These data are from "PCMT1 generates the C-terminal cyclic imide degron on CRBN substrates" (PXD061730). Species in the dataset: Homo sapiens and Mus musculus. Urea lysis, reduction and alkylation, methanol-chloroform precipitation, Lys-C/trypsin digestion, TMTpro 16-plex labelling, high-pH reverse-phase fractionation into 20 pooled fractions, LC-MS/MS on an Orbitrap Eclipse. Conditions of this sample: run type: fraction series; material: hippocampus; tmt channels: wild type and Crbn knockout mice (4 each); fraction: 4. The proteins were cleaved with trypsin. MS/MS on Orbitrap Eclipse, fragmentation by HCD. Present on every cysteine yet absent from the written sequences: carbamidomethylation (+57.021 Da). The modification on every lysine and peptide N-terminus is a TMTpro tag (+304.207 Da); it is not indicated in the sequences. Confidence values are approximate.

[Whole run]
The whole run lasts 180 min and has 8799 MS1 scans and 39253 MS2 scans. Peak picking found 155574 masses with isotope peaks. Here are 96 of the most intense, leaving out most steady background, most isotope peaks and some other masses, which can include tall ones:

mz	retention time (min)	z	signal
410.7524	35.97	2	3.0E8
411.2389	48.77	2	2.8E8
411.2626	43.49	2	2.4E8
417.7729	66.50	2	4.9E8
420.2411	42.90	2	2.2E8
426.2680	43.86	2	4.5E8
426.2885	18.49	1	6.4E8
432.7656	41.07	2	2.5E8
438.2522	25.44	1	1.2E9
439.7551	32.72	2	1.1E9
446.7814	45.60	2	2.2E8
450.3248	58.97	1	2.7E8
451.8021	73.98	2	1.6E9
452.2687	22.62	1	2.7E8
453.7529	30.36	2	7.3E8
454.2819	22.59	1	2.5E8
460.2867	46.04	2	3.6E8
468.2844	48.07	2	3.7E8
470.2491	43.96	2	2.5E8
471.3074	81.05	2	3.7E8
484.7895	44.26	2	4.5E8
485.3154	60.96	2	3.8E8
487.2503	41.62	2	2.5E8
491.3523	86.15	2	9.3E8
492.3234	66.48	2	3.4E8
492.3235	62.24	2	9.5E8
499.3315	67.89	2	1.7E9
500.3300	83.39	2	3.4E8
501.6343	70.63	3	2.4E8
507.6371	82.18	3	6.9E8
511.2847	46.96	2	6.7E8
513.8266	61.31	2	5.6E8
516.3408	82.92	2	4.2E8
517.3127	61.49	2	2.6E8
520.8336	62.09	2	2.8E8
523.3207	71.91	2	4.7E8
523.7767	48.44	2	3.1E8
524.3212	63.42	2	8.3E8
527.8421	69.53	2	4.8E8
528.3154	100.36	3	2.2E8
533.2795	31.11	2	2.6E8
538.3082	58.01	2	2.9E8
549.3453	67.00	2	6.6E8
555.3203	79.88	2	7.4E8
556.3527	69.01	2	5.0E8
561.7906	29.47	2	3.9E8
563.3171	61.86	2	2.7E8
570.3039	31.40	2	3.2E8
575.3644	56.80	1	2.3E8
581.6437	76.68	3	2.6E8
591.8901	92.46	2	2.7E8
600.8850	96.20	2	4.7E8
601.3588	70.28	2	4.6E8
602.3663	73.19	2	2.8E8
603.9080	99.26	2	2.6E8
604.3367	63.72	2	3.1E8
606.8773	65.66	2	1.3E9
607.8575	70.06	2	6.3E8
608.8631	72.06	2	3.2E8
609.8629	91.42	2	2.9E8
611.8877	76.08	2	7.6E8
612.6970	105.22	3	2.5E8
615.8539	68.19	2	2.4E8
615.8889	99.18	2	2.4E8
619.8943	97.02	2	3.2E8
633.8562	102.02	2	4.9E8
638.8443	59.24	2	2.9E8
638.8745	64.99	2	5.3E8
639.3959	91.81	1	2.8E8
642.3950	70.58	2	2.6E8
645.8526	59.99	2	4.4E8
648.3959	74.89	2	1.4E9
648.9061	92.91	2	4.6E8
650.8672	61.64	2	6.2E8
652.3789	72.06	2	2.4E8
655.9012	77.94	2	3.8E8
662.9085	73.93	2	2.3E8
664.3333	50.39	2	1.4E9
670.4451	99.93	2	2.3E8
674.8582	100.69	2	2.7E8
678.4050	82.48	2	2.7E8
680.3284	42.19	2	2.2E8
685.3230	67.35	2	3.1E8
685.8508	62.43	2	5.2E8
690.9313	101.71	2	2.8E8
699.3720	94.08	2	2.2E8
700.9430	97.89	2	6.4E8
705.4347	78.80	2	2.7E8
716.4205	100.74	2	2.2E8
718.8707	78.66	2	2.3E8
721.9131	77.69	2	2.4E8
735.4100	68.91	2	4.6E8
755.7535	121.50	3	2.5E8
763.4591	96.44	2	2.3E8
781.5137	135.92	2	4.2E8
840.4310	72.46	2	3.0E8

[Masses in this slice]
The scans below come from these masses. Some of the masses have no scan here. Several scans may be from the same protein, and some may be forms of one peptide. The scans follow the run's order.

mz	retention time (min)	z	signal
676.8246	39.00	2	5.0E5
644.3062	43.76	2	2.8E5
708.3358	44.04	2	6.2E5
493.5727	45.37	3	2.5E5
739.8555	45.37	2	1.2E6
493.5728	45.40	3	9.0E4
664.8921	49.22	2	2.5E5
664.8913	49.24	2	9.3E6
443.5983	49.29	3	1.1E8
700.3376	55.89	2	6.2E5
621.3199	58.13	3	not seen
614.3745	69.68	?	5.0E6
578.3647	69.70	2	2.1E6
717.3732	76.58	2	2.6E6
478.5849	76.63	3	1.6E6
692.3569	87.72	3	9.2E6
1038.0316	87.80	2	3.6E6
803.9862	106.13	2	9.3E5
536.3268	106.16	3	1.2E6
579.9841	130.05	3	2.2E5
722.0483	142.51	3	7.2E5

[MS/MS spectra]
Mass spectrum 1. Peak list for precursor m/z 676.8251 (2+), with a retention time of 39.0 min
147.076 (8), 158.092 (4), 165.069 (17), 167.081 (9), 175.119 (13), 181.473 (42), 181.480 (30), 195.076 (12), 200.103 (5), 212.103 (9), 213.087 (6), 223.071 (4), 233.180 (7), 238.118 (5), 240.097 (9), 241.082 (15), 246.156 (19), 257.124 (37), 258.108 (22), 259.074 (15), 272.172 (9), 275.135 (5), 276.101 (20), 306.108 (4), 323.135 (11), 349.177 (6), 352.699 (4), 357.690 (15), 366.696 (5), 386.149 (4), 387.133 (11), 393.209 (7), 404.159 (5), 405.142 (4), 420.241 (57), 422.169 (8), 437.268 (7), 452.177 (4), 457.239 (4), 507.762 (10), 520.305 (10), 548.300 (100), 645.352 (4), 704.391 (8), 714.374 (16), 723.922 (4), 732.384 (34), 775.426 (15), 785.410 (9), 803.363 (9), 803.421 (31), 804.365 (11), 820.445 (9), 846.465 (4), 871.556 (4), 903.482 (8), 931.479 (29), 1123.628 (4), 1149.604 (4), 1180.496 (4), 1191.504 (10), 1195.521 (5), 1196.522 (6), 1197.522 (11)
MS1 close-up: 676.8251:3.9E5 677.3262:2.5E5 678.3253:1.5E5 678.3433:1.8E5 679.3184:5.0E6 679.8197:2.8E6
Peaks accounted for: 147.076 [y1], 275.135 [y2], 422.169 [y3], 420.241 [b1], 548.300 [b2], 645.352 [b3], 732.384 [b4], 803.421 [b5], 931.479 [b6], 257.124 [y2-18], 258.108 [y2-17], 404.159 [y3-18], 405.142 [y3-17], 714.374 [b4-18], 785.410 [b5-18], 520.305 [a2], 704.391 [a4], 775.426 [a5], 903.482 [a6], 200.103 [internal AQ], 276.101 [internal QM[+15.9949]]
Assignment: DQPSAQM[+15.9949]QQ (confidence 99%)
Source protein: Isoform Alpha-1 of Mitogen-activated protein kinase 9 (Mapk9, Q9WTU6-2) (or a close relative)

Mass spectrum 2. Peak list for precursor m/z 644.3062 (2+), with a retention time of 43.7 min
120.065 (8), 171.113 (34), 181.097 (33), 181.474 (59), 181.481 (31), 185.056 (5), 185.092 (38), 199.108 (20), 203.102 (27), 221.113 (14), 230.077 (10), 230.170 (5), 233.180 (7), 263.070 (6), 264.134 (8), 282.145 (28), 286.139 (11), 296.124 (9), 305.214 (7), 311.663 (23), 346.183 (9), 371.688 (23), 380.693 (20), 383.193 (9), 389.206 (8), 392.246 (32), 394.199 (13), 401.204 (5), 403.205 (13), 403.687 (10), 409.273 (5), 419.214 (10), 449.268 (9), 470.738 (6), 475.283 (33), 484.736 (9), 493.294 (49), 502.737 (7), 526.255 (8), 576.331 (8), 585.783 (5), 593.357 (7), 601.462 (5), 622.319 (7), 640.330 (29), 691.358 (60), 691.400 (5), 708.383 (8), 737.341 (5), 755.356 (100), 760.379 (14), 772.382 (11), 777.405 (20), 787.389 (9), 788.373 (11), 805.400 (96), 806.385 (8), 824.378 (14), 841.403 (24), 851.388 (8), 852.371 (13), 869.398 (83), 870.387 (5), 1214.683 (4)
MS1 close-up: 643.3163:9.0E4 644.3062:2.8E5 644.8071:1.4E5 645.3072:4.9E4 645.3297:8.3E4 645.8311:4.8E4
Peaks accounted for: 120.065 [y1], 221.113 [y2], 419.214 [y4], 392.246 [b1], 493.294 [b2], 640.330 [b3], 755.356 [b4], 869.398 [b5], 203.102 [y2-18], 401.204 [y4-18], 475.283 [b2-18], 576.331 [b3-64], 622.319 [b3-18], 691.358 [b4-64], 737.341 [b4-18], 805.400 [b5-64], 851.388 [b5-18], 852.371 [b5-17], 841.403 [a5], 305.214 [cleaved tag]
Assignment: STM[+15.9949]DNPTTT (confidence 99%)
Source protein: Dynein light chain roadblock-type 1 (Dynlrb1, P62627)

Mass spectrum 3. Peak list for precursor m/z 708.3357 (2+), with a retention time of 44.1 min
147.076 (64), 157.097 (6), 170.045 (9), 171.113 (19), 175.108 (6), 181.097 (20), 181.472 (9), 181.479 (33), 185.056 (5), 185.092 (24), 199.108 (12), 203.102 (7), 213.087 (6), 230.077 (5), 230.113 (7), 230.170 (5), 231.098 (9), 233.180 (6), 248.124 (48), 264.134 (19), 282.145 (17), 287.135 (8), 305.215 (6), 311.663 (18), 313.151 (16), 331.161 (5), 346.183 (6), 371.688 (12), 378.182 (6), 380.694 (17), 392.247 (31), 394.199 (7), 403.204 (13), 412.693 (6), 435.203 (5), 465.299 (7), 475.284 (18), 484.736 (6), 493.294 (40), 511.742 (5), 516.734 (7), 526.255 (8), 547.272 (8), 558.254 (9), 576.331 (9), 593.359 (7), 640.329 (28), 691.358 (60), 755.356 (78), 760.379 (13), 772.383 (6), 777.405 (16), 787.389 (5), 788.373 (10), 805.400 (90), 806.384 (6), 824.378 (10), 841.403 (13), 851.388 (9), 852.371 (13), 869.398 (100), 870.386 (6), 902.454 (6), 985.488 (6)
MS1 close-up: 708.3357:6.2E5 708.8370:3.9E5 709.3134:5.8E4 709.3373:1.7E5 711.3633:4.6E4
Against scan 2, the neutral mass is about 128.06 Da heavier. Shared peaks include scan 2's b1, b2, b3, b4 and b5. Moved by the same mass: scan 2's y1 to 248.124 (y2 here), y4 to 547.272 (y5 here).
Peaks accounted for: 147.076 [y1], 248.124 [y2], 547.272 [y5], 392.247 [b1], 493.294 [b2], 640.329 [b3], 755.356 [b4], 869.398 [b5], 230.113 [y2-18], 231.098 [y2-17], 331.161 [y3-18], 475.284 [b2-18], 576.331 [b3-64], 691.358 [b4-64], 805.400 [b5-64], 851.388 [b5-18], 852.371 [b5-17], 902.454 [b6-64], 465.299 [a2], 841.403 [a5], 171.113 [internal PT-28], 175.108 [internal TT-28], 181.097 [internal PT-18], 185.092 [internal TT-18], 199.108 [internal PT], 203.102 [internal TT], 230.077 [internal DN], 313.151 [internal NPT], 305.215 [cleaved tag]
Assignment: STM[+15.9949]DNPTTTQ (confidence 99%)
Source protein: Dynein light chain roadblock-type 1 (Dynlrb1, P62627)

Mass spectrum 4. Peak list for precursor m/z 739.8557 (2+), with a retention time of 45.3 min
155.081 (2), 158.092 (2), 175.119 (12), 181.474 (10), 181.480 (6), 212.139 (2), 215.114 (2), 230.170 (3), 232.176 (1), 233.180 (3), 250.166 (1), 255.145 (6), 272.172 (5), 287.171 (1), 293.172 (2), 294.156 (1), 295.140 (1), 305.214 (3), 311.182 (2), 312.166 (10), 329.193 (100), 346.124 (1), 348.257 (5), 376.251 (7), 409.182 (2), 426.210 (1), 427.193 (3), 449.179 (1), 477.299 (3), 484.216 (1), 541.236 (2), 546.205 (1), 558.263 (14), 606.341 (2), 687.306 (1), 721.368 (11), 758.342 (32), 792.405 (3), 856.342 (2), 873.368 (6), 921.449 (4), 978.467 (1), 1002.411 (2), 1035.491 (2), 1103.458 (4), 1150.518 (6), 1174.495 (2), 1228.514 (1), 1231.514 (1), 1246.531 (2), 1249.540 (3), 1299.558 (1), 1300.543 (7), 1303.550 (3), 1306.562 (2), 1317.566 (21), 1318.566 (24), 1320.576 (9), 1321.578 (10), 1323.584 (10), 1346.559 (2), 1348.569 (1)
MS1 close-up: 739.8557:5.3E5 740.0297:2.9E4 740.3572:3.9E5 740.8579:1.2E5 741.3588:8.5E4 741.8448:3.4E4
Peaks accounted for: 175.119 [y1], 272.172 [y2], 329.193 [y3], 558.263 [y6], 687.306 [y7], 758.342 [y8], 873.368 [y9], 1002.411 [y10], 1103.458 [y11], 376.251 [b1], 477.299 [b2], 606.341 [b3], 721.368 [b4], 792.405 [b5], 921.449 [b6], 978.467 [b7], 1035.491 [b8], 1150.518 [b9], 158.092 [y1-17], 255.145 [y2-17], 311.182 [y3-18], 312.166 [y3-17], 426.210 [y4-18], 427.193 [y4-17], 484.216 [y5-17], 541.236 [y6-17], 856.342 [y9-17], 348.257 [a1], 155.081 [internal GP], 346.124 [internal TED], 305.214 [cleaved tag]
Assignment: ATEDAEGGDGPR (confidence 99%)
Source protein: Arginine/serine-rich protein PNISR (Pnisr, A2AJT4)

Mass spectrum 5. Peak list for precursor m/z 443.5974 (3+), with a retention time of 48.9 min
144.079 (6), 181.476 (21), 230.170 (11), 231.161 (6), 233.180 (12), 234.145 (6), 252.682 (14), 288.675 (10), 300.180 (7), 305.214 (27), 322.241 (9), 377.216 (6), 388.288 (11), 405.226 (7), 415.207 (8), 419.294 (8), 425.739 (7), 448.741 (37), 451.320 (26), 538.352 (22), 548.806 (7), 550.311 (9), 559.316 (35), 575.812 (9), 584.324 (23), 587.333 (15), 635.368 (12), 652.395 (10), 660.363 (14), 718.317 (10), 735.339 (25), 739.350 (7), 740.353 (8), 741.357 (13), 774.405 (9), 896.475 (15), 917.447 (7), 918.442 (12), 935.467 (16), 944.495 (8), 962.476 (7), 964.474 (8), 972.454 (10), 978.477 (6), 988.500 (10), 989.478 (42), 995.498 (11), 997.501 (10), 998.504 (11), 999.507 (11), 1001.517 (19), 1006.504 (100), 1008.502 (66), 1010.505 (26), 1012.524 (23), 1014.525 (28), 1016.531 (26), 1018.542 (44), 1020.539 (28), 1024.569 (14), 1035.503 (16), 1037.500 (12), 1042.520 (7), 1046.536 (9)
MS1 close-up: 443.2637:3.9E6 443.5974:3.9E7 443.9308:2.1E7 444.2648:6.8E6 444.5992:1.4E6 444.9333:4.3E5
Peaks accounted for: 451.320 [y1], 538.352 [y2], 231.161 [b1^2+], 635.368 [y3-18], 425.739 [y6-18^2+], 774.405 [b5-17], 305.214 [cleaved tag]
Assignment: RGSADSK (confidence 90%)
Source protein: WD repeat domain 88 (Wdr88, A0A571BF50)

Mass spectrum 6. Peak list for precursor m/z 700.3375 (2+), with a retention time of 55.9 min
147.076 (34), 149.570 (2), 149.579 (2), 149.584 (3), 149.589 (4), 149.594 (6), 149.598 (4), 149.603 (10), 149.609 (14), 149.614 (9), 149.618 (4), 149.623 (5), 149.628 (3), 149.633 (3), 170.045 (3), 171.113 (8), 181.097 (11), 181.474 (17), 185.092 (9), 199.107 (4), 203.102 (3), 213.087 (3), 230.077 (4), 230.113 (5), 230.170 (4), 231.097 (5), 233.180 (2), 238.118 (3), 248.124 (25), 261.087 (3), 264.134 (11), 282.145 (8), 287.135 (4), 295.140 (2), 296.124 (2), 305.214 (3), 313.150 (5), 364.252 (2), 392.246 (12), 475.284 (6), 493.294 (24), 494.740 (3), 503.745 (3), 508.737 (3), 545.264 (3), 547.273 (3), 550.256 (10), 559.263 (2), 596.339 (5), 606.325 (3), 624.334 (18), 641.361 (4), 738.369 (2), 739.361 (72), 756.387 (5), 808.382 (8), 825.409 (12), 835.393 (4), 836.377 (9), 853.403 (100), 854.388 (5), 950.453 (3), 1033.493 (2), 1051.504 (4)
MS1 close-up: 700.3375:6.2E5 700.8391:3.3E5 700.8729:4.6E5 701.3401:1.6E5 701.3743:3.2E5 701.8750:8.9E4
Compared with scan 3, this peptide measures about 16.00 Da lighter. The peaks in common include scan 3's b1, b2, y1, y2 and y5. Shifted by that mass: that scan's b3 to 624.334, b4 to 739.361, b5 to 853.403.
Peaks accounted for: 147.076 [y1], 248.124 [y2], 547.273 [y5], 392.246 [b1], 493.294 [b2], 624.334 [b3], 739.361 [b4], 853.403 [b5], 950.453 [b6], 1051.504 [b7], 230.113 [y2-18], 231.097 [y2-17], 475.284 [b2-18], 606.325 [b3-18], 835.393 [b5-18], 836.377 [b5-17], 1033.493 [b7-18], 364.252 [a1], 596.339 [a3], 825.409 [a5], 171.113 [internal PT-28], 181.097 [internal PT-18], 185.092 [internal TT-18], 199.107 [internal PT], 203.102 [internal TT], 230.077 [internal DN], 295.140 [internal NPT-18], 313.150 [internal NPT], 305.214 [cleaved tag]
Assignment: STMDNPTTTQ (confidence 99%)
Source protein: Dynein light chain roadblock-type 1 (Dynlrb1, P62627)

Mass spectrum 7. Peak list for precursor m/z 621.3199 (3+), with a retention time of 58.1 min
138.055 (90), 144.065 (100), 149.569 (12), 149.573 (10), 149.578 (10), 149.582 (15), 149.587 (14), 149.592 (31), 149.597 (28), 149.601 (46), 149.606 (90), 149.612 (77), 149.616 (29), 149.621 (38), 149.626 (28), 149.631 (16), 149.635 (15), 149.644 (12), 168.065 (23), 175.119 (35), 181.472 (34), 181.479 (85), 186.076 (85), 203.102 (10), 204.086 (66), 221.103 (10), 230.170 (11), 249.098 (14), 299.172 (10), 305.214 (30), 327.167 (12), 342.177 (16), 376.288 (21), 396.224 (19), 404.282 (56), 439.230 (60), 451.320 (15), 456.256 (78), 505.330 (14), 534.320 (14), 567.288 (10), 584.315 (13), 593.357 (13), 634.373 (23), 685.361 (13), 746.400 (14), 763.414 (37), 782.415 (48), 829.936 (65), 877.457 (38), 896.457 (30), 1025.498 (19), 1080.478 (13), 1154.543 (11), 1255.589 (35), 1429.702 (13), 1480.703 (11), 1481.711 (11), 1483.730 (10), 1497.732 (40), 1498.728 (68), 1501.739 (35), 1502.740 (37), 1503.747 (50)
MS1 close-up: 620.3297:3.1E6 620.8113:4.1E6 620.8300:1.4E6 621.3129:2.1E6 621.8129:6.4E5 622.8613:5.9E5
Peaks accounted for: 175.119 [y1], 456.256 [y4], 584.315 [y5], 685.361 [y6], 782.415 [y7], 896.457 [y8], 1025.498 [y9], 1154.543 [y10], 1255.589 [y11], 404.282 [b1], 505.330 [b2], 634.373 [b3], 763.414 [b4], 877.457 [b5], 342.177 [y3-17], 439.230 [y4-17], 567.288 [y5-17], 376.288 [a1], 138.055 [HexNAc fragment], 144.065 [HexNAc fragment], 168.065 [HexNAc-2H2O], 186.076 [HexNAc-H2O], 204.086 [HexNAc], 829.936 [Y0^2+], 327.167 [internal PTQ], 305.214 [cleaved tag]
Assignment: VTEENPTQPPSR + O-linked sugar of composition HexNAc1 (+203.079 Da) (site open) (confidence 90%)
Source protein: Protein disulfide isomerase Creld2 (Creld2, Q9CYA0)

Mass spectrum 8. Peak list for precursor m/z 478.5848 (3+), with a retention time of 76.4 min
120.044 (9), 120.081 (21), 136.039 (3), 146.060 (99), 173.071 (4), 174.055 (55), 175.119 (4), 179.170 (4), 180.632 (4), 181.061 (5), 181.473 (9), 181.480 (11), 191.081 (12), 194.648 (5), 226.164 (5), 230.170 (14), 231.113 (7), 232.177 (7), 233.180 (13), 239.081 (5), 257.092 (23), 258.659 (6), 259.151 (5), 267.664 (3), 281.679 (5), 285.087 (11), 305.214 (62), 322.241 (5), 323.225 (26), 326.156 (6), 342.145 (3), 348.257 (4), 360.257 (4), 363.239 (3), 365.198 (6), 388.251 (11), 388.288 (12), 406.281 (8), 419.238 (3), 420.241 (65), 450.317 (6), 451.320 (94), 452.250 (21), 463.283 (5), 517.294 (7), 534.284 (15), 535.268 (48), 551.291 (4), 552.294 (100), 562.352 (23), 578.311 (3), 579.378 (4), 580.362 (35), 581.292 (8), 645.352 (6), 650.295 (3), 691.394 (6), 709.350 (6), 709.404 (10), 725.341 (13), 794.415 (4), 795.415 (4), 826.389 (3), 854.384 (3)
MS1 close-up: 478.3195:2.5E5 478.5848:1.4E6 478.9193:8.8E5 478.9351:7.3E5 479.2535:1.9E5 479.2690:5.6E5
Peaks accounted for: 451.320 [y1], 226.164 [y1^2+], 580.362 [y2], 709.404 [y3], 452.250 [b1], 581.292 [b2], 725.341 [b4], 854.384 [b5], 562.352 [y2-18], 281.679 [y2-18^2+], 691.394 [y3-18], 517.294 [b2-64], 826.389 [a5], 305.214 [cleaved tag]
Assignment: M[+15.9949]EGSEEK (confidence 98%)
Source protein: Pseudouridylate synthase TRUB2, mitochondrial (TRUB2, O95900, Homo sapiens)

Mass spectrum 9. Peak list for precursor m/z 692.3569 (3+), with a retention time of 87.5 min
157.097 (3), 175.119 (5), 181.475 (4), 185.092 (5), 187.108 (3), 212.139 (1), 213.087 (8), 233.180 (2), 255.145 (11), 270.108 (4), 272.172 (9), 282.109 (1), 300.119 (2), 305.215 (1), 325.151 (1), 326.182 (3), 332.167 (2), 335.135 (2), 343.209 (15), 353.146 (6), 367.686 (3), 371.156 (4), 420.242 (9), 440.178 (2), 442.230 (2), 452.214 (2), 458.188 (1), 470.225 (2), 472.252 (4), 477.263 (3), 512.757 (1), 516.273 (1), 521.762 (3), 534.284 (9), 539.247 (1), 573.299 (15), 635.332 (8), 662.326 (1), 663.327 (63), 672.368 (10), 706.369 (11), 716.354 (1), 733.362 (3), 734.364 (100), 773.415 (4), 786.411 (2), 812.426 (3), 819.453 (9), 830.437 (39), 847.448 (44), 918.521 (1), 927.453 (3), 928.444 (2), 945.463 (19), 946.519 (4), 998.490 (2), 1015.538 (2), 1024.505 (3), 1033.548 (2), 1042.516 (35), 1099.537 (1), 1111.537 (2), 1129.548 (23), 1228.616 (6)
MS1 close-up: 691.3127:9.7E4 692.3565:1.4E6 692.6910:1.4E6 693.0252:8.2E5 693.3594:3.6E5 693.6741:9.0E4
Peaks accounted for: 175.119 [y1], 272.172 [y2], 343.209 [y3], 472.252 [y4], 573.299 [y5], 672.368 [y6], 773.415 [y7], 830.437 [y8], 945.463 [y9], 1042.516 [y10], 521.762 [y10^2+], 1129.548 [y11], 1228.616 [y12], 420.242 [b1], 477.263 [b2], 534.284 [b3], 663.327 [b4], 734.364 [b5], 847.448 [b6], 946.519 [b7], 1033.548 [b8], 255.145 [y2-17], 326.182 [y3-17], 812.426 [y8-18], 927.453 [y9-18], 928.444 [y9-17], 1024.505 [y10-18], 512.757 [y10-18^2+], 1111.537 [y11-18], 516.273 [b3-18], 716.354 [b5-18], 1015.538 [b8-18], 635.332 [a4], 706.369 [a5], 819.453 [a6], 918.521 [a7], 157.097 [internal SP-28], 185.092 [internal SP], 187.108 [internal VS], 213.087 [internal PD], 270.108 [internal PDG], 282.109 [internal SPD-18], 300.119 [internal SPD], 371.156 [internal PDGT], 470.225 [internal PDGTV], 305.215 [cleaved tag]
Assignment: DGGEALVSPDGTVTEAPR (confidence 99%)
Source protein: Putative adenosylhomocysteinase 3 (Ahcyl2, Q68FL4)

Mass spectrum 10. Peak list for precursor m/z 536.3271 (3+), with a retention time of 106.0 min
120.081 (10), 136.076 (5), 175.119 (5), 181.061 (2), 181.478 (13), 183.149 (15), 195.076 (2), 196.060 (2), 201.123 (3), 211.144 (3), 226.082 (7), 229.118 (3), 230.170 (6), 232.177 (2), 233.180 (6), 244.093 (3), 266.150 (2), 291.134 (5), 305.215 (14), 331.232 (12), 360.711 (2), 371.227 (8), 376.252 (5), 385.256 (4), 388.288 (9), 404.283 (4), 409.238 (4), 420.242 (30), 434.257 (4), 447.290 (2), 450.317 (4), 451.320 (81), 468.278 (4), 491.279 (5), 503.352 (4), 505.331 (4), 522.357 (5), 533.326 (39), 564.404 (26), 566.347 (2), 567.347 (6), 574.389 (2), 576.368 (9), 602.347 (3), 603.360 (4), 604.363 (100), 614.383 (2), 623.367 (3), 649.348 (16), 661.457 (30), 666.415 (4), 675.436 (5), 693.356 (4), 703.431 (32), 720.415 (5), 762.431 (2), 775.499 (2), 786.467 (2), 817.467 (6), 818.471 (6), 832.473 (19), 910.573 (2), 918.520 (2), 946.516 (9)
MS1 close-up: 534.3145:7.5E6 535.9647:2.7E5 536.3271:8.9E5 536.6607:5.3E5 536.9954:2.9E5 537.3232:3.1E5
Peaks accounted for: 451.320 [y1], 564.404 [y2], 661.457 [y3], 331.232 [y3^2+], 775.499 [y4], 420.242 [b1], 533.326 [b2], 604.363 [b3], 703.431 [b4], 832.473 [b5], 946.516 [b6], 505.331 [a2], 576.368 [a3], 675.436 [a4], 918.520 [a6], 183.149 [internal PI-28], 201.123 [internal VE-28], 211.144 [internal PI], 226.082 [internal EN-18], 229.118 [internal VE], 244.093 [internal EN], 305.215 [cleaved tag]
Assignment: DLAVENPIK (confidence 99%)
Source protein: Mitochondrial chaperone BCS1 (Bcs1l, Q9CZP5)

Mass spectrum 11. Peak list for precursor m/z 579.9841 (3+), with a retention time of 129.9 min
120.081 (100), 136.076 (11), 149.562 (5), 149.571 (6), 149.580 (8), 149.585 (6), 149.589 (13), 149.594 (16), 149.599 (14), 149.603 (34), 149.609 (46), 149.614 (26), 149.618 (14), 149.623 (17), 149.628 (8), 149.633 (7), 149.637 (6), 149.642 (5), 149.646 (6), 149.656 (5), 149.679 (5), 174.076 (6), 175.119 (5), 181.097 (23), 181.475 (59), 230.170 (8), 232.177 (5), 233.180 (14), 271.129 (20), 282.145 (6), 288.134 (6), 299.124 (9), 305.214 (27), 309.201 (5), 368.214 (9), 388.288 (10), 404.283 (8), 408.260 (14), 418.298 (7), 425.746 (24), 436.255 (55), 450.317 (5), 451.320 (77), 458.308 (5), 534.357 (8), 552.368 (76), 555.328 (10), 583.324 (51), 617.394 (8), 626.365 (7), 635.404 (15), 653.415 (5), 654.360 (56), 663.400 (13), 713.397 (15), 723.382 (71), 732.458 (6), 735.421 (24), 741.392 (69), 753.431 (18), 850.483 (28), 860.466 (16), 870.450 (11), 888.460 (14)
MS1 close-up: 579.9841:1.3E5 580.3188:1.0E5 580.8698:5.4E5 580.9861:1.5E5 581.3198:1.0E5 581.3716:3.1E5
Peaks accounted for: none made
Assignment: no reliable match

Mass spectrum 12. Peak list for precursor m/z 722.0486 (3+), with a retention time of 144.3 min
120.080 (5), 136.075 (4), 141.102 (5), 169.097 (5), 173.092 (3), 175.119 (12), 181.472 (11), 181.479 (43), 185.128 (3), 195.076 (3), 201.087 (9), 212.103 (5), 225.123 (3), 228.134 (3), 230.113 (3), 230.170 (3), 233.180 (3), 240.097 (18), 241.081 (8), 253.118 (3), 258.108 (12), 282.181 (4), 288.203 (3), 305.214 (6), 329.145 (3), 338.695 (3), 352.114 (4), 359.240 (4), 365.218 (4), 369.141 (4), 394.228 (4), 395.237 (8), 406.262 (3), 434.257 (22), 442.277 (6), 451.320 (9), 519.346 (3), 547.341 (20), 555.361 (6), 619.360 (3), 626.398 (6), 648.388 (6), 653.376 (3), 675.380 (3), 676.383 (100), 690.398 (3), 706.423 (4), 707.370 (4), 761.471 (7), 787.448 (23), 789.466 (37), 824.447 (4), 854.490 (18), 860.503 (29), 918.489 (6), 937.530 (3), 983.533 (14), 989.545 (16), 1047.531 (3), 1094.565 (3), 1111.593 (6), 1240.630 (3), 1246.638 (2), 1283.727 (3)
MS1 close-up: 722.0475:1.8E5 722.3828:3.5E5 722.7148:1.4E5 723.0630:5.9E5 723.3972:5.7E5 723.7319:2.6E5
Peaks accounted for: 175.119 [y1], 288.203 [y2], 359.240 [y3], 619.360 [y5], 690.398 [y6], 787.448 [y7], 394.228 [y7^2+], 918.489 [y8], 1047.531 [y9], 434.257 [b1], 547.341 [b2], 676.383 [b3], 789.466 [b4], 860.503 [b5], 989.545 [b6], 1246.638 [b8], 442.277 [y4-64], 555.361 [y5-64], 626.398 [y6-64], 854.490 [y8-64], 983.533 [y9-64], 1111.593 [y10-64], 1240.630 [y11-64], 406.262 [a1], 519.346 [a2], 648.388 [a3], 761.471 [a4], 141.102 [internal PA-28], 169.097 [internal PA], 173.092 [internal AE-28], 185.128 [internal IA], 201.087 [internal AE], 230.113 [internal EQ-28], 240.097 [internal EQ-18], 258.108 [internal EQ], 282.181 [internal PAL], 329.145 [internal AEQ], 305.214 [cleaved tag]
Assignment: EIEIAEQEMPALM[+15.9949]ALR (confidence 99%)
Source protein: Putative adenosylhomocysteinase 3 (Ahcyl2, Q68FL4)

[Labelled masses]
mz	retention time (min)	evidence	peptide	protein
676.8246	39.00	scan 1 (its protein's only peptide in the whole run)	DQPSAQM[+15.9949]QQ	Mapk9 (or a close relative) (rests on one peptide)
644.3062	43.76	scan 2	STM[+15.9949]DNPTTT	Dynlrb1
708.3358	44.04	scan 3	STM[+15.9949]DNPTTTQ	Dynlrb1
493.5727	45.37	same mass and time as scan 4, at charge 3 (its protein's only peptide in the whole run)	ATEDAEGGDGPR	Pnisr (rests on one peptide)
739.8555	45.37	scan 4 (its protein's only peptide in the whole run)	ATEDAEGGDGPR	Pnisr (rests on one peptide)
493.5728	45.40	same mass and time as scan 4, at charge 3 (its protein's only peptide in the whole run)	ATEDAEGGDGPR	Pnisr (rests on one peptide)
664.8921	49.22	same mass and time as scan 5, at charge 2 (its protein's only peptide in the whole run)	RGSADSK	Wdr88 (rests on one peptide)
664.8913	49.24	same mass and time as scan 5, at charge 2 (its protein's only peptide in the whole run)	RGSADSK	Wdr88 (rests on one peptide)
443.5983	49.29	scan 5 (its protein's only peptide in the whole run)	RGSADSK	Wdr88 (rests on one peptide)
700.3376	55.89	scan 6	STMDNPTTTQ	Dynlrb1
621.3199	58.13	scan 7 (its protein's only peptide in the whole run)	VTEENPTQPPSR plus O-linked sugar of composition HexNAc1 (+203.079 Da), site not determined	Creld2 (rests on one peptide)
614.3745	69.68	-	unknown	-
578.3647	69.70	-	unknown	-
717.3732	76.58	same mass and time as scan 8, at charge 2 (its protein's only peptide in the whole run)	M[+15.9949]EGSEEK	TRUB2 (rests on one peptide)
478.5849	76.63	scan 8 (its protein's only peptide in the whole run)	M[+15.9949]EGSEEK	TRUB2 (rests on one peptide)
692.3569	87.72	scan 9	DGGEALVSPDGTVTEAPR	Ahcyl2
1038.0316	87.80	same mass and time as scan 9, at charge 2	DGGEALVSPDGTVTEAPR	Ahcyl2
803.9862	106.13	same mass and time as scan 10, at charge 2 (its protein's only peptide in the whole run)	DLAVENPIK	Bcs1l (rests on one peptide)
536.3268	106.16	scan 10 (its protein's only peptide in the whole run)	DLAVENPIK	Bcs1l (rests on one peptide)
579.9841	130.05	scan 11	unknown	-
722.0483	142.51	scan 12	EIEIAEQEMPALM[+15.9949]ALR	Ahcyl2

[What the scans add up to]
- Scans 2, 3 and 6: 2 peptides of Dynein light chain roadblock-type 1 (Dynlrb1, P62627). These scans cover residues 32-41 of its 96 residues.
- Scans 9 and 12: 2 peptides of Putative adenosylhomocysteinase 3 (Ahcyl2, Q68FL4). These scans cover residues 102-119 and 202-217 of its 613 residues.